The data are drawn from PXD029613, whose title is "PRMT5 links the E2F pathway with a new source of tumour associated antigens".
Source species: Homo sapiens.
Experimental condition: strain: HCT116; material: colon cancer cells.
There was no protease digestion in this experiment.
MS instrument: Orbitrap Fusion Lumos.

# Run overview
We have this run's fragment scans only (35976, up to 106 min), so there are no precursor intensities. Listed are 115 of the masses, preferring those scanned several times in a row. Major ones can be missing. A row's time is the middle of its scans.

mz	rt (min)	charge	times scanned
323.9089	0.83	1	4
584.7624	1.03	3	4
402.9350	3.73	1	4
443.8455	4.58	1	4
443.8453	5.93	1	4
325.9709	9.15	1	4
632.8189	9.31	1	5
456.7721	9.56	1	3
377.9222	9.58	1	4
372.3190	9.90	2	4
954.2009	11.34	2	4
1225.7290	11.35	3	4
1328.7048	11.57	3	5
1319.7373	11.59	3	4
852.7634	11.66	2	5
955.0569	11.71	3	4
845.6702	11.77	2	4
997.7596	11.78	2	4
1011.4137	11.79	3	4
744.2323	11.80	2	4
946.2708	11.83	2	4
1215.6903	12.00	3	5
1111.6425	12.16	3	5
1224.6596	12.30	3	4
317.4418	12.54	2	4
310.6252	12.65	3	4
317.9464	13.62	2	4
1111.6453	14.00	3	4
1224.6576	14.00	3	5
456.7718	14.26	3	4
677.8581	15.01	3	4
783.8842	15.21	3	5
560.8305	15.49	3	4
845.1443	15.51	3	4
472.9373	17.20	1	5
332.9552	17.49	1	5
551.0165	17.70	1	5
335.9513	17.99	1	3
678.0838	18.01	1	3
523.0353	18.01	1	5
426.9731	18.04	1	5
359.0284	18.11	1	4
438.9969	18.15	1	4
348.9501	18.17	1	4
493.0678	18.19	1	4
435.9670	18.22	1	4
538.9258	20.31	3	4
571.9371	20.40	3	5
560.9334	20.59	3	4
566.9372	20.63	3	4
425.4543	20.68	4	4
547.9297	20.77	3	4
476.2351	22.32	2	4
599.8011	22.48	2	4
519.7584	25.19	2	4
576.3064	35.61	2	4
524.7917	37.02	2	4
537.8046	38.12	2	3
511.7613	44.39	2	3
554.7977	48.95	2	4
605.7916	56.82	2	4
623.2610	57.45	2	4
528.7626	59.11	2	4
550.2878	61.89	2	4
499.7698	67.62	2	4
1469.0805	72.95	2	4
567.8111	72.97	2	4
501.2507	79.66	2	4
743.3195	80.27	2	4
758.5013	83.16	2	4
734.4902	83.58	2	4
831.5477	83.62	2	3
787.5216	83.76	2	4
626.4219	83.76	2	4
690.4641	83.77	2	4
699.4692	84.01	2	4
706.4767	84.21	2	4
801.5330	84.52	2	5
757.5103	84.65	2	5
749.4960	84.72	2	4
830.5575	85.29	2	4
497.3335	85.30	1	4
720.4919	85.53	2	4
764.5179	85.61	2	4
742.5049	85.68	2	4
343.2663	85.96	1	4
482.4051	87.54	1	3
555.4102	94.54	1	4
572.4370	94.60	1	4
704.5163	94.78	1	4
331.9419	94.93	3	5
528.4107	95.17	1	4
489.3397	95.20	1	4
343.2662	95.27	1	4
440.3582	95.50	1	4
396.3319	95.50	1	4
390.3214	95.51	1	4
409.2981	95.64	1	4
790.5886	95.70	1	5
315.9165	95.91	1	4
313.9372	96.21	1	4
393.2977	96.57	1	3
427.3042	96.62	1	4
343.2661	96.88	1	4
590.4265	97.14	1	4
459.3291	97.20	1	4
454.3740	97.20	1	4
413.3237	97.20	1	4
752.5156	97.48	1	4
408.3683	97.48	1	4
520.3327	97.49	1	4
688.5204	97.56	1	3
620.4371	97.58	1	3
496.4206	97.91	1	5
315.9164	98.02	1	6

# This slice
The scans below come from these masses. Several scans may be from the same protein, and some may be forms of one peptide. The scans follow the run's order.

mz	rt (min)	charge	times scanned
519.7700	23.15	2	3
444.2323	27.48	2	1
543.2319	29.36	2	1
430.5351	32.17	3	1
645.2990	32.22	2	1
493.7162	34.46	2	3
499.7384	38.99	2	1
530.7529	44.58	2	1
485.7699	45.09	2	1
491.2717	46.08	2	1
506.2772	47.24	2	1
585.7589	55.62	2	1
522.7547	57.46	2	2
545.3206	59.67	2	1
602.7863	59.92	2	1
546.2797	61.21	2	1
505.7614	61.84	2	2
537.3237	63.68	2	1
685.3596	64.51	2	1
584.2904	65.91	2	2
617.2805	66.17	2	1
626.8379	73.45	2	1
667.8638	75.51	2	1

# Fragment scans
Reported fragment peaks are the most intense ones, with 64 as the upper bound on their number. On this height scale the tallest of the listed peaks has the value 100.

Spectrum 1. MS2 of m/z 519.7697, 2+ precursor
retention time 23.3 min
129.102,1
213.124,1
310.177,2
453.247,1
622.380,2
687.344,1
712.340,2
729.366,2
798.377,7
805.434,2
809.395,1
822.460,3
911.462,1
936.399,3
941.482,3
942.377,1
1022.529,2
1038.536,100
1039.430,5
Ion assignments:
- y(2) +PP, 213.124
- y(3) +P, 310.177
- y(5) +RR, 622.380
- y(7) +AE, 822.460
- b(6), 729.366
- y(7)-NH3, 805.434
- b(6)-NH3, 712.340
- b(7)-NH3, 809.395
- prec, 1038.536
Interpretation: SEAERRPPP, probability 0.90

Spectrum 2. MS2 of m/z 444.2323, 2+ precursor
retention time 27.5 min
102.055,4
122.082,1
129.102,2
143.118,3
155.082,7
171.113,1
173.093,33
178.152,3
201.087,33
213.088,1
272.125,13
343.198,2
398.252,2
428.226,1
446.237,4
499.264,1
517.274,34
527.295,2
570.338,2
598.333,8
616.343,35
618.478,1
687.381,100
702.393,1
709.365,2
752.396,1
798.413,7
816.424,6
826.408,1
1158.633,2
Ion assignments:
- y(4), 446.237
- y(5) +A, 517.274
- y(6) +V, 616.343
- y(7) +A, 687.381
- y(8) +E, 816.424
- b(2) +AE, 201.087
- b(3) +A, 272.125
- b(6) +VAR, 598.333
- b(8) +AE, 798.413
- y(4)-H2O, 428.226
- y(5)-H2O, 499.264
- a(2), 173.093
- a(6), 570.338
- internal AV-CO, 143.118
- internal AV, 171.113
- internal AVAR, 398.252
- imm. E, 102.055
Interpretation: AEAVARAEA, probability 0.99

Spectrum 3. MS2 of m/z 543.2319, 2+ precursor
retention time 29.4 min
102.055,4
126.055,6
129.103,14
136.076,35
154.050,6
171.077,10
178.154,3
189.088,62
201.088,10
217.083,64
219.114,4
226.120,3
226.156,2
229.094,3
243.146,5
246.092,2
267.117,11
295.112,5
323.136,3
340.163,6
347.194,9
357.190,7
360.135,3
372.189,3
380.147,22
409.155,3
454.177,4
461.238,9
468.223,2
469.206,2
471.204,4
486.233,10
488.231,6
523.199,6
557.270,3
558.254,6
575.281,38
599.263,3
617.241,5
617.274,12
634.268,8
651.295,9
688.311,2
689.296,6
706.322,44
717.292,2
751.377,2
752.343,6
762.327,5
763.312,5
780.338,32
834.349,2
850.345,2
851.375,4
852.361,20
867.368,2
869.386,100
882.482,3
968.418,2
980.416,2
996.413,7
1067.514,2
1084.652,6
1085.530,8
Ion assignments:
- y(3) +KEA, 347.194
- y(4) +N, 461.238
- y(5) +N, 575.281
- y(6) +M, 706.322
- y(7) +Y, 869.386
- b(2) +SE, 217.083
- b(3) +Y, 380.147
- b(7), 867.368
- b(8) +E, 996.413
- y(2)-H2O, 201.088
- y(5)-H2O, 557.270
- y(5)-NH3, 558.254
- y(6)-H2O, 688.311
- y(6)-NH3, 689.296
- y(7)-H2O, 851.375
- y(7)-NH3, 852.361
- y(8)-H2O, 980.416
- b(7)-NH3, 850.345
- a(2), 189.088
- a(8), 968.418
- internal NN, 229.094
- internal NK, 243.146
- internal MN, 246.092
- internal YM-CO, 267.117
- internal YM, 295.112
- internal NNK, 357.190
- internal MNN, 360.135
- internal NKE, 372.189
- internal YMN, 409.155
- internal NNKE, 486.233
- internal MNNK, 488.231
- internal YMNN, 523.199
- imm. E, 102.055
- imm. Y, 136.076
Interpretation: SEYMNNKEA, probability 0.99

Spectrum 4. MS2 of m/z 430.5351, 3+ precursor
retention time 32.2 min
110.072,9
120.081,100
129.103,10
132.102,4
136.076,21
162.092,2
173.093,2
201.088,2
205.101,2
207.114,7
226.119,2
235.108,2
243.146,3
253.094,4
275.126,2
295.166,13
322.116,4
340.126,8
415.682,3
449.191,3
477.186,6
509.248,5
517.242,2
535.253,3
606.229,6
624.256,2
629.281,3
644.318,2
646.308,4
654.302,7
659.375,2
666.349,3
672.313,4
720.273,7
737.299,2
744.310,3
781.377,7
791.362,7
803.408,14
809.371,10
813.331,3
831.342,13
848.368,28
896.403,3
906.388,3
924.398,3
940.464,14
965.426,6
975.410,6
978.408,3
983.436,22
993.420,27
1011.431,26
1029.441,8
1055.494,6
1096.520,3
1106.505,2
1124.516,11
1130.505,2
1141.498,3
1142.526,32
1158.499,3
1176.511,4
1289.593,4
Ion assignments:
- y(1) +L, 132.102
- y(2) +Y, 295.166
- y(5) +ENK, 666.349
- y(6) +H, 803.408
- y(7) +H, 940.464
- y(8) +D, 1055.494
- y(9) +S, 1142.526
- b(2) +FS, 235.108
- b(5) +DHH, 624.256
- b(9), 1158.499
- y(9)-H2O, 1124.516
- b(8)-NH3, 978.408
- a(2), 207.114
- a(9), 1130.505
- prec, 1289.593
- internal NK, 243.146
- internal DH, 253.094
- internal HH, 275.126
- internal SDH-H2O, 322.116
- internal SDH, 340.126
- internal SDHH, 477.186
- internal HENK, 509.248
- internal ENKY, 535.253
- imm. H, 110.072
- imm. F, 120.081
- imm. Y, 136.076
Interpretation: FSDHHENKYL, probability 0.99

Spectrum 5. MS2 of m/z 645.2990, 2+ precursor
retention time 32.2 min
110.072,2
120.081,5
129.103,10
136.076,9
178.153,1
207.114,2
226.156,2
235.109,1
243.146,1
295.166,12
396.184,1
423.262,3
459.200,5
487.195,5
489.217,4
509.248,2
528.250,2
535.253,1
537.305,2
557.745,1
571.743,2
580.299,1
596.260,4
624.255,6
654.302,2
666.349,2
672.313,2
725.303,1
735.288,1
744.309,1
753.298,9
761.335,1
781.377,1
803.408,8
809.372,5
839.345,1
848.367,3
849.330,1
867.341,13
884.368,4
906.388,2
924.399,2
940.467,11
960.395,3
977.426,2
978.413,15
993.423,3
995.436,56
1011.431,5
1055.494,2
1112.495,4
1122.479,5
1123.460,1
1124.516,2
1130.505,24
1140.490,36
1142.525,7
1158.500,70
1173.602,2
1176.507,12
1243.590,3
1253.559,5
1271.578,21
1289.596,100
The same neutral mass as scan 4, at another charge and at about the same time. Recurring here: scan 4's b(5), b(9), y(2), y(5), y(6), y(7), y(8) and y(9).
Ion assignments:
- y(2) +YL, 295.166
- y(3) +K, 423.262
- y(4) +N, 537.305
- y(5) +E, 666.349
- y(6) +H, 803.408
- y(7) +H, 940.467
- y(8) +D, 1055.494
- y(8)++, 528.250
- y(9) +S, 1142.525
- b(2) +FS, 235.109
- b(4) +DH, 487.195
- b(5) +H, 624.255
- b(6) +E, 753.298
- b(7) +N, 867.341
- b(8) +K, 995.436
- b(9) +Y, 1158.500
- y(9)-H2O, 1124.516
- b(6)-H2O, 735.288
- b(7)-H2O, 849.330
- b(8)-H2O, 977.426
- b(8)-NH3, 978.413
- b(8)-H2O++, 489.217
- b(9)-H2O, 1140.490
- a(2), 207.114
- a(4), 459.200
- a(5), 596.260
- a(6), 725.303
- a(7), 839.345
- a(9), 1130.505
- prec, 1289.596
- internal NK, 243.146
- internal HENK, 509.248
- internal ENKY, 535.253
- imm. H, 110.072
- imm. F, 120.081
- imm. Y, 136.076
Interpretation: FSDHHENKYL, probability 0.99

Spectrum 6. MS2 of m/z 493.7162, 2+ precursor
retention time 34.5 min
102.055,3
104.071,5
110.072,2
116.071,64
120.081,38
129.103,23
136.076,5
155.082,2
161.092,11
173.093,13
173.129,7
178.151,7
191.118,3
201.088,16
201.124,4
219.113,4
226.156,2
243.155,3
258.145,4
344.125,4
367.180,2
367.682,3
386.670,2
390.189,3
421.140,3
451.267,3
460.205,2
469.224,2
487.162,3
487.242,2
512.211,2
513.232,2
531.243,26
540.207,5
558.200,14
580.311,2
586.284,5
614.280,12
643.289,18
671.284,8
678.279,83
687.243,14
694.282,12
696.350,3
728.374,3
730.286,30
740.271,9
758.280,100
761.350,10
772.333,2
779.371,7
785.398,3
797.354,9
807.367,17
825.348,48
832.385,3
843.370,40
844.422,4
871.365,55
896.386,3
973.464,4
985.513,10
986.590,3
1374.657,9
Ion assignments:
- y(1) +P, 116.071
- b(2) +AE, 201.088
- b(5) +SDH, 540.207
- b(6) +M(+15.99), 687.243
- b(6)++, 344.125
- b(7) +A, 758.280
- b(8) +I, 871.365
- b(7)-CH4SO, 694.282
- b(7)-H2O, 740.271
- b(8)-CH4SO, 807.367
- a(2), 173.093
- a(5), 512.211
- a(7), 730.286
- a(8), 843.370
- internal HM(+15.99)AI, 469.224
- internal SDHM(+15.99), 487.162
- imm. E, 102.055
- imm. H, 110.072
Interpretation: AESDHM(+15.99)AIP, probability 0.98
Probably co-isolated: KESDAM(+15.99)FAA/2 at m/z 493.22, with y(2) 161.092, b(2) 258.145, b(4) 460.205, b(5) 531.243, b(6) 678.279, b(7) 825.348, b(8) 896.386

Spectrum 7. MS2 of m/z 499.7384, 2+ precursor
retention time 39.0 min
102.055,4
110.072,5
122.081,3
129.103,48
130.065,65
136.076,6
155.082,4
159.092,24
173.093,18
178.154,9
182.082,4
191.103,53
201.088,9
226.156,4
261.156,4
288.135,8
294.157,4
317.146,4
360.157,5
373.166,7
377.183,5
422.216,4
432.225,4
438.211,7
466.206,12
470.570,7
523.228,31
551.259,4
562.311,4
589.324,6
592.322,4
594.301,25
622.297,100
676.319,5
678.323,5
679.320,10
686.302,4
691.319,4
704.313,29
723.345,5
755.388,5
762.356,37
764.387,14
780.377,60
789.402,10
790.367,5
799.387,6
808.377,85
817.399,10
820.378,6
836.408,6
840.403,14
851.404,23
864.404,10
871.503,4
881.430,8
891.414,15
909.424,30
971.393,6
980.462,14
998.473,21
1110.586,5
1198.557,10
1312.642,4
Ion assignments:
- y(2) +TA, 191.103
- y(3) +W, 377.183
- b(2) +AE, 201.088
- b(4) +QH, 466.206
- b(5) +G, 523.228
- b(6) +V, 622.297
- b(7) +W, 808.377
- b(8) +T, 909.424
- y(7)-H2O, 780.377
- b(7)-H2O, 790.367
- b(8)-H2O, 891.414
- a(2), 173.093
- a(4), 438.211
- a(6), 594.301
- a(8), 881.430
- prec, 998.473
- internal WT, 288.135
- internal HGV, 294.157
- internal QHGV, 422.216
- imm. E, 102.055
- imm. H, 110.072
- imm. W, 159.092
Interpretation: AEQHGVWTA, probability 0.99

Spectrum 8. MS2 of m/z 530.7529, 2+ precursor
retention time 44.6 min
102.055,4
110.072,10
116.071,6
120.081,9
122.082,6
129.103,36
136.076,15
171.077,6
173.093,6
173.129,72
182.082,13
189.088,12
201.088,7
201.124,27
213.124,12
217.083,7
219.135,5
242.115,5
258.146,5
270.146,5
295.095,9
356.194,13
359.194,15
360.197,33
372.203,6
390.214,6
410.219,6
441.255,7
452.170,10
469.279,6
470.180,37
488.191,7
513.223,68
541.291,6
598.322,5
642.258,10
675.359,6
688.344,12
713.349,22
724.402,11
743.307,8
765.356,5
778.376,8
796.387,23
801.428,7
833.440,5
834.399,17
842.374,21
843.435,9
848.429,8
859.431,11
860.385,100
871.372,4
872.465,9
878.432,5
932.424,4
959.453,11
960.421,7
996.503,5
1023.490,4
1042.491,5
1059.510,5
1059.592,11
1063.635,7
Ion assignments:
- y(2) +TV, 219.135
- y(3) +H, 356.194
- y(4) +I, 469.279
- y(5) +E, 598.322
- y(6) +D, 713.349
- y(7) +M(+15.99), 860.385
- y(8) +V, 959.453
- b(2) +TV, 201.124
- b(7), 842.374
- y(7)-CH4SO, 796.387
- b(7)-CH4SO, 778.376
- a(2), 173.129
- imm. E, 102.055
- imm. H, 110.072
Interpretation: TVM(+15.99)DEIHTV, probability 0.99

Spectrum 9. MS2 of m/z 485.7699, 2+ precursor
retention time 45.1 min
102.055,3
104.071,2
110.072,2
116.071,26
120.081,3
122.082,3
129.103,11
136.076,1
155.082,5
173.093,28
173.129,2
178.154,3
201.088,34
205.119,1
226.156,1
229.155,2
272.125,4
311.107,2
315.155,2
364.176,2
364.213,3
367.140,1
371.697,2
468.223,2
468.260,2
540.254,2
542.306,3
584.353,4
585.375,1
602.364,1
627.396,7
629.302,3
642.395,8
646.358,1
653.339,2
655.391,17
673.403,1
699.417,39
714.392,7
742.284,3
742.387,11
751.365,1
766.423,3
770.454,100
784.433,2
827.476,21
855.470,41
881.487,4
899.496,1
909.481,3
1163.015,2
Ion assignments:
- y(1) +P, 116.071
- y(2) +L, 229.155
- y(5) +SRL, 585.375
- y(6) +G, 642.395
- y(7) +G, 699.417
- y(8) +A, 770.454
- y(9) +E, 899.496
- b(2) +AE, 201.088
- b(3) +A, 272.125
- b(7), 629.302
- b(7)++, 315.155
- b(8) +L, 742.387
- b(8)++, 371.697
- b(9) +L, 855.470
- y(9)-H2O, 881.487
- a(2), 173.093
- a(8), 714.392
- a(9), 827.476
- imm. E, 102.055
Interpretation: AEAGGSRLLP, probability 0.99

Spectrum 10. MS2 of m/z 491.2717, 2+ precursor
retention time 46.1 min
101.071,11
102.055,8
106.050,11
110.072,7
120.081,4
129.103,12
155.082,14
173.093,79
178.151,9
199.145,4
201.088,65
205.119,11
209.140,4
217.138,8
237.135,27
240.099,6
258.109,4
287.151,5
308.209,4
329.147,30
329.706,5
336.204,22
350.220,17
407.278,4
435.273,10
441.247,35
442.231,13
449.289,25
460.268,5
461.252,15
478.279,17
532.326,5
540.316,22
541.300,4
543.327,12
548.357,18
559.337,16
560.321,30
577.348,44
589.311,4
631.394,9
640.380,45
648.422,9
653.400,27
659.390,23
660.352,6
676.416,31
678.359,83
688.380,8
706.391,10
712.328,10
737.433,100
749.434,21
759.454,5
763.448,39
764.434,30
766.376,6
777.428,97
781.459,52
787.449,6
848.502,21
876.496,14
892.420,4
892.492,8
Ion assignments:
- y(1) +S, 106.050
- y(2) +V, 205.119
- y(4) +HV, 441.247
- y(5) +V, 540.316
- y(6) +L, 653.400
- y(7) +Q, 781.459
- b(2) +AE, 201.088
- b(3) +Q, 329.147
- b(4) +L, 442.231
- b(5) +V, 541.300
- b(6) +H, 678.359
- b(7) +V, 777.428
- b(8) +V, 876.496
- y(7)-H2O, 763.448
- y(7)-NH3, 764.434
- y(8)-H2O, 892.492
- b(6)-H2O, 660.352
- a(2), 173.093
- a(7), 749.434
- a(8), 848.502
- internal VV, 199.145
- internal VH-CO, 209.140
- internal VH, 237.135
- internal EQ-H2O, 240.099
- internal EQ, 258.109
- internal VHV, 336.204
- internal LVH, 350.220
- internal VHVV, 435.273
- internal LVHV, 449.289
- internal QLVH, 478.279
- imm. Q, 101.071
- imm. E, 102.055
- imm. H, 110.072
Interpretation: AEQLVHVVS, probability 0.99

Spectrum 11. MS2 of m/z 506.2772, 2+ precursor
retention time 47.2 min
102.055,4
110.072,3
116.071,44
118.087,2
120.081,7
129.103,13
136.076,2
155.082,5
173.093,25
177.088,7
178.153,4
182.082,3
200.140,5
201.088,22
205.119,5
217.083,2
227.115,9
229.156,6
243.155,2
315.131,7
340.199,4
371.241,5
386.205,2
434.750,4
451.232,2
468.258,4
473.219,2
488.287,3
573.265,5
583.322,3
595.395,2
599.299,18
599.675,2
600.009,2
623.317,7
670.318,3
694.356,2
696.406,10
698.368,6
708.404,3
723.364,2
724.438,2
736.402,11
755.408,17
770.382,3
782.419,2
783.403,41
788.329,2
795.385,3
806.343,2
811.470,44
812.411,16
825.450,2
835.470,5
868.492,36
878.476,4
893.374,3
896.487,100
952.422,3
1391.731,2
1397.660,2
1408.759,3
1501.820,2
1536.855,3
Ion assignments:
- y(1) +P, 116.071
- y(2) +L, 229.156
- y(5) +RPI, 595.395
- y(6) +E, 724.438
- y(7) +S, 811.470
- b(2) +AE, 201.088
- b(5) +SER, 573.265
- b(6) +P, 670.318
- b(7) +I, 783.403
- b(8) +L, 896.487
- b(8)-H2O, 878.476
- a(2), 173.093
- a(7), 755.408
- a(8), 868.492
- internal ES, 217.083
- imm. E, 102.055
Interpretation: AESERPILP, probability 0.99
Probably co-isolated: AENVMQIHA/2 at m/z 506.75, with y(2) 227.115, b(3) 315.131, y(3) 340.199, y(4) 468.258, y(5) 599.299, y(6) 698.368, y(7) 812.411

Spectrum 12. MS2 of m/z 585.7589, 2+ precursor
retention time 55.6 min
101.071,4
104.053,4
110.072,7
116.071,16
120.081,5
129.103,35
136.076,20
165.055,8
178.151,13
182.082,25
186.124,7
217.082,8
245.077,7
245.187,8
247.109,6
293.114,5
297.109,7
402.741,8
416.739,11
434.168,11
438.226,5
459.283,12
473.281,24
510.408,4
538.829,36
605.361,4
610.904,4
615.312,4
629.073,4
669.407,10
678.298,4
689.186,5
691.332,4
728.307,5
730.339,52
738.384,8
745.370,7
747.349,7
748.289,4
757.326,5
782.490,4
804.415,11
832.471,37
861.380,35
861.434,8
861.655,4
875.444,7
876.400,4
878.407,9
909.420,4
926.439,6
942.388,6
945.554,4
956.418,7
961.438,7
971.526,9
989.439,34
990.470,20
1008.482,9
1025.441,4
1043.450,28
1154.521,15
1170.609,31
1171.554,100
Ion assignments:
- y(1) +Y, 182.082
- y(7), 926.439
- b(2) +DE, 245.077
- b(5) +TRI, 615.312
- b(6) +D, 730.339
- b(7) +M, 861.380
- b(8) +Q, 989.439
- y(2)-NH3, 293.114
- y(7)-NH3, 909.420
- a(2), 217.082
- a(8), 961.438
- imm. Q, 101.071
- imm. M, 104.053
- imm. Y, 136.076
Interpretation: DETRIDMQY, probability 0.99
Probably co-isolated: KSDLFFHDY/2 at m/z 586.27, with y(2) 297.109, y(3) 434.168, y(5) 728.307, b(6) 738.384, b(7) 875.444, y(7) 956.418, b(8) 990.470, y(8) 1043.450

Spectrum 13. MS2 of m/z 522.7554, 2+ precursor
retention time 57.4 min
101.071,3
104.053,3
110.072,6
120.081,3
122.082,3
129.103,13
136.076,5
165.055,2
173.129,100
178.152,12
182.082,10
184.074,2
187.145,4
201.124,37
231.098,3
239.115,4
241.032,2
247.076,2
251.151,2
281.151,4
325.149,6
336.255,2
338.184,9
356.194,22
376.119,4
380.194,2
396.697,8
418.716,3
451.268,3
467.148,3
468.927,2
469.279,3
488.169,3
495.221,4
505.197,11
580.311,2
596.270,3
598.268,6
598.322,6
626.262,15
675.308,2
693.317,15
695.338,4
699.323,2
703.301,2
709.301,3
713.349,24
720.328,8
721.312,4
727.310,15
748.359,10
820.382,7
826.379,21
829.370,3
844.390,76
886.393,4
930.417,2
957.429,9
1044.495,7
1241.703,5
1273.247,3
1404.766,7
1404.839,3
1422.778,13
Compared with scan 8, this peptide measures about 15.99 Da lighter. The peaks in common include that scan's b(2), y(3), y(4), y(5) and y(6). Shifted by that mass: scan 8's b(7) to 826.379, y(7) to 844.390.
Ion assignments:
- y(3) +HTV, 356.194
- y(4) +I, 469.279
- y(5) +E, 598.322
- y(6) +D, 713.349
- y(7) +M, 844.390
- b(2) +TV, 201.124
- b(7), 826.379
- y(3)-H2O, 338.184
- y(4)-H2O, 451.268
- y(5)-H2O, 580.311
- y(6)-H2O, 695.338
- a(2), 173.129
- internal HT, 239.115
- internal MD, 247.076
- internal IH, 251.151
- internal MDE, 376.119
- internal EIH, 380.194
- internal DEIH, 495.221
- imm. M, 104.053
- imm. H, 110.072
Interpretation: TVMDEIHTV, probability 0.99

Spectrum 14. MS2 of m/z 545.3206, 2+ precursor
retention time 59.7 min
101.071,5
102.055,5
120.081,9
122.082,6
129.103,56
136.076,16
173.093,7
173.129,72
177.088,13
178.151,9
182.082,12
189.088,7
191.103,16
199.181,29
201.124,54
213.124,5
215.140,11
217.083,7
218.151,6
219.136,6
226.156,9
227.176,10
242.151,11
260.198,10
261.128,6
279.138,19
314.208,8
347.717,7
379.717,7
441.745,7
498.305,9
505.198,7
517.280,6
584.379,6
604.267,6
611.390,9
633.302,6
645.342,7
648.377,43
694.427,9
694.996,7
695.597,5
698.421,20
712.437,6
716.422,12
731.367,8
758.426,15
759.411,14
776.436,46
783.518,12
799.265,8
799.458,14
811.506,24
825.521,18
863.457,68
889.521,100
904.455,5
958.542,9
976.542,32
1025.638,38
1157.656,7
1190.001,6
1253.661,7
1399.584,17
Ion assignments:
- y(2) +M(+15.99)L, 279.138
- y(5) +KQI, 648.377
- y(6) +Q, 776.436
- y(7) +L, 889.521
- b(2) +SL, 201.124
- b(3) +L, 314.208
- b(6) +QKQ, 698.421
- b(7) +I, 811.506
- b(8) +M(+15.99), 958.542
- y(2)-CH4SO, 215.140
- y(2)-H2O, 261.128
- y(5)-CH4SO, 584.379
- y(6)-CH4SO, 712.437
- y(6)-NH3, 759.411
- y(7)-CH4SO, 825.521
- a(2), 173.129
- internal LQKQ, 498.305
- internal KQIM(+15.99), 517.280
- imm. Q, 101.071
Interpretation: SLLQKQIM(+15.99)L, probability 0.99

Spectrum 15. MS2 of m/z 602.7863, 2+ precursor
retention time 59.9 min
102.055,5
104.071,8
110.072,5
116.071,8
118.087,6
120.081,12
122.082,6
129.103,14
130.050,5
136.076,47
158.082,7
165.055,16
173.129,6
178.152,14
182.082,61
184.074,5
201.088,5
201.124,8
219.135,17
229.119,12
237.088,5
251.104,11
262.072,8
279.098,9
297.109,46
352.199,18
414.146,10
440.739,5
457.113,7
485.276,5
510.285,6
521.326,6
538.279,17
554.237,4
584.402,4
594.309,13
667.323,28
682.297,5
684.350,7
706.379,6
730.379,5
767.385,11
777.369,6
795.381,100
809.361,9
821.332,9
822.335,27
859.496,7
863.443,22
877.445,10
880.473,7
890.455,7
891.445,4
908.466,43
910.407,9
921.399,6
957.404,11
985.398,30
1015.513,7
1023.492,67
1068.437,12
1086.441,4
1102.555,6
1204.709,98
Ion assignments:
- y(1) +Y, 182.082
- y(2) +D, 297.109
- b(3) +LTH, 352.199
- b(4) +W, 538.279
- b(5) +E, 667.323
- b(6) +Q, 795.381
- b(7) +L, 908.466
- b(8) +D, 1023.492
- y(2)-H2O, 279.098
- b(6)-H2O, 777.369
- b(7)-H2O, 890.455
- b(7)-NH3, 891.445
- a(4), 510.285
- a(6), 767.385
- a(7), 880.473
- internal LD-CO, 201.124
- internal LD, 229.119
- internal THWE, 554.237
- imm. E, 102.055
- imm. H, 110.072
- imm. Y, 136.076
Interpretation: LTHWEQLDY, probability 0.99

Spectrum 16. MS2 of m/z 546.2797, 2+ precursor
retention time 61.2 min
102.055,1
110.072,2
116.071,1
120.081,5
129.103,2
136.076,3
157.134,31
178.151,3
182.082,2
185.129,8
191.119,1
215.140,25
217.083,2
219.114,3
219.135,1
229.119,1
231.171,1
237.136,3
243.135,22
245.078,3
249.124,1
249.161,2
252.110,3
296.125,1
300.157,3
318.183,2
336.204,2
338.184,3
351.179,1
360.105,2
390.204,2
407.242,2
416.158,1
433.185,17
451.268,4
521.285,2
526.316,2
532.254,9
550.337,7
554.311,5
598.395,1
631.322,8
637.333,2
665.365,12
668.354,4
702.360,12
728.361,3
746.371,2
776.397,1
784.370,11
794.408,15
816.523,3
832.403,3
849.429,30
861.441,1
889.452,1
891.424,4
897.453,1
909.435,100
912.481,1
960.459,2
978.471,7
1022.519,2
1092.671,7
Ion assignments:
- y(1) +Y, 182.082
- y(2) +N, 296.125
- y(3) +H, 433.185
- y(4) +V, 532.254
- y(5) +V, 631.322
- y(6) +A, 702.360
- y(7) +F, 849.429
- y(8) +E, 978.471
- b(2) +LE, 243.135
- b(3) +F, 390.204
- y(3)-NH3, 416.158
- y(7)-NH3, 832.403
- y(8)-H2O, 960.459
- a(2), 215.140
- internal FAV, 318.183
- internal VVH, 336.204
- internal VHN, 351.179
- internal AVVH, 407.242
- imm. E, 102.055
- imm. H, 110.072
- imm. F, 120.081
- imm. Y, 136.076
Interpretation: LEFAVVHNY, probability 0.99

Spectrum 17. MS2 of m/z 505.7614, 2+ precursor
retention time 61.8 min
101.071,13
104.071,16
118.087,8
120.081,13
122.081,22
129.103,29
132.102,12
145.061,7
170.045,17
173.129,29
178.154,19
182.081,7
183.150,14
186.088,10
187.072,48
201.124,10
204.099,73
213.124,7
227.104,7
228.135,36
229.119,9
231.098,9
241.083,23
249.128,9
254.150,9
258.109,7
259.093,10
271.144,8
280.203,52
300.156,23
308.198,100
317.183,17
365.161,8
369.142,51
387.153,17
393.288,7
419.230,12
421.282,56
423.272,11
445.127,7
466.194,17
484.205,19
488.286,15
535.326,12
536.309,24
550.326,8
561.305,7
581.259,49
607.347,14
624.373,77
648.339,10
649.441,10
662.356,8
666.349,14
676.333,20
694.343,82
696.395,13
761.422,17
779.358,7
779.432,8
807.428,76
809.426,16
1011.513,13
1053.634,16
Ion assignments:
- y(2) +NA, 204.099
- y(3) +L, 317.183
- y(6) +PPI, 624.373
- b(2) +EE, 259.093
- b(3) +Q, 387.153
- b(4) +P, 484.205
- b(5) +P, 581.259
- b(6) +I, 694.343
- b(7) +L, 807.428
- y(2)-H2O, 186.088
- y(2)-NH3, 187.072
- y(3)-NH3, 300.156
- y(6)-NH3, 607.347
- b(2)-H2O, 241.083
- b(3)-H2O, 369.142
- b(4)-H2O, 466.194
- b(6)-H2O, 676.333
- a(2), 231.098
- a(6), 666.349
- a(7), 779.432
- internal LN, 228.135
- internal EQ, 258.109
- internal PPI, 308.198
- internal PPIL, 421.282
- internal PPILN, 535.326
- imm. Q, 101.071
Interpretation: EEQPPILNA, probability 0.99

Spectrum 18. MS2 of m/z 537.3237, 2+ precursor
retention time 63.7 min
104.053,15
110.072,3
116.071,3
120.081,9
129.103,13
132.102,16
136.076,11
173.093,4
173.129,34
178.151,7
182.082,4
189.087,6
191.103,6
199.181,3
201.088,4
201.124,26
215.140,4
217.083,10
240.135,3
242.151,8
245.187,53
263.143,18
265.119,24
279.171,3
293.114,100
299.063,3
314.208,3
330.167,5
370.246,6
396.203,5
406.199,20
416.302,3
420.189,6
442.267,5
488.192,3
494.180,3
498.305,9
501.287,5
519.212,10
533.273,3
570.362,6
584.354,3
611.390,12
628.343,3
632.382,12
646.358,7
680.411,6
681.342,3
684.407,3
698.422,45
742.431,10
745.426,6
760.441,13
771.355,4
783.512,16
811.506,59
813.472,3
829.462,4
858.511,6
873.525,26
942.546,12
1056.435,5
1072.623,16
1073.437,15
Relative to scan 14, this peptide measures about 15.99 Da lighter. Shared peaks include scan 14's b(2), b(3), b(6) and b(7). Moved by the same mass: that scan's b(8) to 942.546, y(2) to 263.143, y(5) to 632.382, y(6) to 760.441, y(7) to 873.525.
Ion assignments:
- y(1) +L, 132.102
- y(2) +M, 263.143
- y(5) +KQI, 632.382
- y(6) +Q, 760.441
- y(7) +L, 873.525
- b(2) +SL, 201.124
- b(3) +L, 314.208
- b(4) +Q, 442.267
- b(5) +K, 570.362
- b(6) +Q, 698.422
- b(7) +I, 811.506
- b(8) +M, 942.546
- b(6)-H2O, 680.411
- a(2), 173.129
- a(7), 783.512
- internal LQK, 370.246
- internal LQKQ, 498.305
- internal KQIM, 501.287
- imm. M, 104.053
Interpretation: SLLQKQIML, probability 0.99

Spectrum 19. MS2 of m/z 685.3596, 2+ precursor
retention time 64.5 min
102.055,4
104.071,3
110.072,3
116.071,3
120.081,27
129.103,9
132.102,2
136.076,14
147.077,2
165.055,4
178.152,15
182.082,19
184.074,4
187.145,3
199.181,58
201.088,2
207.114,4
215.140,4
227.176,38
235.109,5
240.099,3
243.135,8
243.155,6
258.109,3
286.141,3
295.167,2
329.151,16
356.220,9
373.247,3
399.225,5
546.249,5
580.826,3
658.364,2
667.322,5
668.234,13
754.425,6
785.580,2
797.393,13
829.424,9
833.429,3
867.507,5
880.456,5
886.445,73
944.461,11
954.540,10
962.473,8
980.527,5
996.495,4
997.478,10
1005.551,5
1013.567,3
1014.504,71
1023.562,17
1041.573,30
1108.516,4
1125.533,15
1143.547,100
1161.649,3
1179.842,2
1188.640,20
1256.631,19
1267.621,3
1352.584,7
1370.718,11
Ion assignments:
- y(1) +Y, 182.082
- y(2) +F, 329.151
- y(7), 829.424
- y(8) +G, 886.445
- y(9) +Q, 1014.504
- y(10) +E, 1143.547
- y(11) +L, 1256.631
- b(2) +LL, 227.176
- b(3) +E, 356.220
- b(7), 754.425
- b(8) +L, 867.507
- b(9) +S, 954.540
- b(10) +S, 1041.573
- b(11) +F, 1188.640
- y(9)-H2O, 996.495
- y(9)-NH3, 997.478
- y(10)-H2O, 1125.533
- b(10)-H2O, 1023.562
- a(2), 199.181
- internal SF-CO, 207.114
- internal LE-CO, 215.140
- internal SF, 235.109
- internal EQ-H2O, 240.099
- internal LE, 243.135
- internal EQ, 258.109
- imm. E, 102.055
- imm. F, 120.081
- imm. Y, 136.076
Interpretation: LLEQGGRLSSFY, probability 0.99

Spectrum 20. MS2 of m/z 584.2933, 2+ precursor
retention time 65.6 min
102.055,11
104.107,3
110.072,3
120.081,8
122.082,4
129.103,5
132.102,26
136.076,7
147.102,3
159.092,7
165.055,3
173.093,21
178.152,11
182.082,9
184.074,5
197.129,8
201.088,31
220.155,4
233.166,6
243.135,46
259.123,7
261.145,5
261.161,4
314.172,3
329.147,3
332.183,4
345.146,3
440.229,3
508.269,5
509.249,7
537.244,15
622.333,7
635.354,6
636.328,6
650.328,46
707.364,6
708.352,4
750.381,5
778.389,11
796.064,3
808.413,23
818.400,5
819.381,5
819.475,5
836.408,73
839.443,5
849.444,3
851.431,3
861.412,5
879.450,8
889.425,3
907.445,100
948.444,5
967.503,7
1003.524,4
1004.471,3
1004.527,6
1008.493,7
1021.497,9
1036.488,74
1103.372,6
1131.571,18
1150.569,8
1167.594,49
Ion assignments:
- y(1) +L, 132.102
- y(2) +E, 261.145
- y(3) +A, 332.183
- y(7), 839.443
- y(8) +Q, 967.503
- b(2) +AE, 201.088
- b(3) +Q, 329.147
- b(5) +AH, 537.244
- b(6) +L, 650.328
- b(7) +W, 836.408
- b(8) +A, 907.445
- b(9) +E, 1036.488
- y(2)-H2O, 243.135
- y(3)-H2O, 314.172
- b(7)-H2O, 818.400
- b(7)-NH3, 819.381
- a(2), 173.093
- a(5), 509.249
- a(6), 622.333
- a(7), 808.413
- a(8), 879.450
- a(9), 1008.493
- internal AHLW, 508.269
- imm. E, 102.055
- imm. H, 110.072
- imm. W, 159.092
Interpretation: AEQAHLWAEL, probability 0.99

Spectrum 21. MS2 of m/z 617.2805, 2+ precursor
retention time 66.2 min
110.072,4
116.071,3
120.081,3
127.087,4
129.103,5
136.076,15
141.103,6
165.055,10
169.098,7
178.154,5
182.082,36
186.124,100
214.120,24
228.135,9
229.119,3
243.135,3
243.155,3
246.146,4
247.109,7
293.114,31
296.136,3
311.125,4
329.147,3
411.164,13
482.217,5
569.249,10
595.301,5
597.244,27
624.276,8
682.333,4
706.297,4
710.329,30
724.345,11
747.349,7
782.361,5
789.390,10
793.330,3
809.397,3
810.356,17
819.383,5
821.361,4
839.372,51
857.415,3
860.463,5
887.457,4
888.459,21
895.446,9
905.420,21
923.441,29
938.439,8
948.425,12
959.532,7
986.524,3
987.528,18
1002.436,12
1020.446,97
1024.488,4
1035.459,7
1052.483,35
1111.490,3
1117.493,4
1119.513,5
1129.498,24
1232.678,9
Ion assignments:
- y(1) +Y, 182.082
- y(2) +E, 311.125
- y(5) +HWL, 747.349
- y(7) +GT, 905.420
- y(8) +D, 1020.446
- y(9) +V, 1119.513
- b(2) +NV, 214.120
- b(3) +D, 329.147
- b(6) +GTH, 624.276
- b(7) +W, 810.356
- b(8) +L, 923.441
- b(9) +E, 1052.483
- y(2)-H2O, 293.114
- y(8)-H2O, 1002.436
- b(7)-NH3, 793.330
- b(9)-NH3, 1035.459
- a(2), 186.124
- a(7), 782.361
- a(8), 895.446
- a(9), 1024.488
- internal LE, 243.135
- internal GTH, 296.136
- internal DGTH, 411.164
- internal GTHW, 482.217
- imm. H, 110.072
- imm. Y, 136.076
Interpretation: NVDGTHWLEY, probability 0.99

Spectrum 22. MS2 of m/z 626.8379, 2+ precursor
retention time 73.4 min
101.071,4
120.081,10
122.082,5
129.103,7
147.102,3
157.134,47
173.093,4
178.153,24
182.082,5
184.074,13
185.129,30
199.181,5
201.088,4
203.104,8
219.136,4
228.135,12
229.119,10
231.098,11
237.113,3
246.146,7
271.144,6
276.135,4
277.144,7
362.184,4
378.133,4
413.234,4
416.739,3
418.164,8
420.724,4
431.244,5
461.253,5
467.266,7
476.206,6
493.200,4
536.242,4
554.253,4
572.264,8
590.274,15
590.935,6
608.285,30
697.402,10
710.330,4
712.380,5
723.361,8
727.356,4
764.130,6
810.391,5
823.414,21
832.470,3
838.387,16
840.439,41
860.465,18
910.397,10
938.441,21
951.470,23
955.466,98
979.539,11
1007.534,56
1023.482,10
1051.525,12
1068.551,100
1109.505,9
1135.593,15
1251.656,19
Ion assignments:
- y(2) +QV, 246.146
- y(5) +RYF, 712.380
- y(6) +Q, 840.439
- y(6)++, 420.724
- y(7) +D, 955.466
- y(8) +I, 1068.551
- b(2) +AL, 185.129
- b(6), 697.402
- b(7) +Y, 860.465
- b(8) +F, 1007.534
- b(9) +Q, 1135.593
- y(2)-H2O, 228.135
- y(2)-NH3, 229.119
- y(6)-NH3, 823.414
- y(7)-NH3, 938.441
- y(8)-NH3, 1051.525
- a(2), 157.134
- a(7), 832.470
- a(8), 979.539
- internal FQ, 276.135
- imm. Q, 101.071
- imm. F, 120.081
Interpretation: ALIDQRYFQV, probability 0.99

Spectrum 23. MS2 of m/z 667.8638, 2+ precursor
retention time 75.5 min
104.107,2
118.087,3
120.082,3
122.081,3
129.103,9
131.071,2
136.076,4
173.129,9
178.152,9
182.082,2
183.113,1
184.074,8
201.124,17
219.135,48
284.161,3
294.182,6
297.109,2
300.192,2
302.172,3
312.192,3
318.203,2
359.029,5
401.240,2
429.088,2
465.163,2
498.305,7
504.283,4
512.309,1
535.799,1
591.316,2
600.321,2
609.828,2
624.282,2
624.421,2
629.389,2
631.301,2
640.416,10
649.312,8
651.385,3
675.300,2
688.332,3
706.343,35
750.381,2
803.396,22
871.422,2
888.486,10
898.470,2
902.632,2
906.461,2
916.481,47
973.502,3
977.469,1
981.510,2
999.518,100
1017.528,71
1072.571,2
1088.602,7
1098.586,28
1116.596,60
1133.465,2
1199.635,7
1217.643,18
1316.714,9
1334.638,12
Ion assignments:
- y(1) +V, 118.087
- y(2) +T, 219.135
- y(3) +V, 318.203
- y(6) +PIT, 629.389
- b(4), 504.283
- b(5) +S, 591.316
- b(6) +D, 706.343
- b(7) +P, 803.396
- b(8) +I, 916.481
- b(9) +T, 1017.528
- b(10) +V, 1116.596
- b(11) +T, 1217.643
- y(2)-H2O, 201.124
- y(3)-H2O, 300.192
- y(4)-H2O, 401.240
- b(6)-H2O, 688.332
- b(8)-H2O, 898.470
- b(9)-H2O, 999.518
- b(10)-H2O, 1098.586
- b(11)-H2O, 1199.635
- b(11)-H2O++, 600.321
- a(8), 888.486
- a(10), 1088.602
- internal TVT-H2O, 284.161
- internal PIT-H2O, 294.182
- internal TVT, 302.172
- internal PIT, 312.192
- internal FDSD, 465.163
- internal PITVT, 512.309
- imm. F, 120.082
Interpretation: KLFDSDPITVTV, probability 0.99

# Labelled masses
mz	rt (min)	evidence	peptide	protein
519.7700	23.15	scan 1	SEAERRPPP	TCF7L2
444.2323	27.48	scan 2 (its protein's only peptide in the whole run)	AEAVARAEA	LTBP4 (rests on one peptide)
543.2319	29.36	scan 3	SEYMNNKEA	IK
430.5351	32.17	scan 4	FSDHHENKYL	TRPC4AP
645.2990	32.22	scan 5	FSDHHENKYL	TRPC4AP
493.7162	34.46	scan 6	AESDHM(+15.99)AIP	MCM3AP
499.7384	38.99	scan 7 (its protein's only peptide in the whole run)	AEQHGVWTA	CELSR3 (rests on one peptide)
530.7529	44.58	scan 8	TVM(+15.99)DEIHTV	CCAR1
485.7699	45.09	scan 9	AEAGGSRLLP	MCM3AP
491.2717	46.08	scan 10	AEQLVHVVS	VPS13B
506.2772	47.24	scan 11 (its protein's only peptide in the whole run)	AESERPILP	DGCR8 (rests on one peptide)
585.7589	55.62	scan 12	DETRIDMQY	VPS13B
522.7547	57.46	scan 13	TVMDEIHTV	CCAR1
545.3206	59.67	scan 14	SLLQKQIM(+15.99)L	VPS13B
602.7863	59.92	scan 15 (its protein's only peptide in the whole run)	LTHWEQLDY	ORMDL1 (rests on one peptide)
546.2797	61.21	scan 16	LEFAVVHNY	NAT8L
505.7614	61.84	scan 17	EEQPPILNA	ADNP2
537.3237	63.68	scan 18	SLLQKQIML	VPS13B
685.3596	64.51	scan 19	LLEQGGRLSSFY	ANKLE2
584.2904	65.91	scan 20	AEQAHLWAEL	CLTC (or a close relative)
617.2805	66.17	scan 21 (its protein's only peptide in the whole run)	NVDGTHWLEY	MTMR1 (rests on one peptide)
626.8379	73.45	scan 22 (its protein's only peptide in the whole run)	ALIDQRYFQV	CEP70 (rests on one peptide)
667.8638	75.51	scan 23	KLFDSDPITVTV	CLU

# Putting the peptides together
- Scans 6 and 9: 2 peptides of Germinal-center associated nuclear protein (MCM3AP, O60318). These scans cover residues 370-378 and 1639-1648 of its 1980 residues.
- Scans 10, 12, 14 and 18: 3 peptides of Intermembrane lipid transfer protein VPS13B (VPS13B, Q7Z7G8). These scans cover residues 316-324, 708-716 and 3178-3186 of its 4022 residues.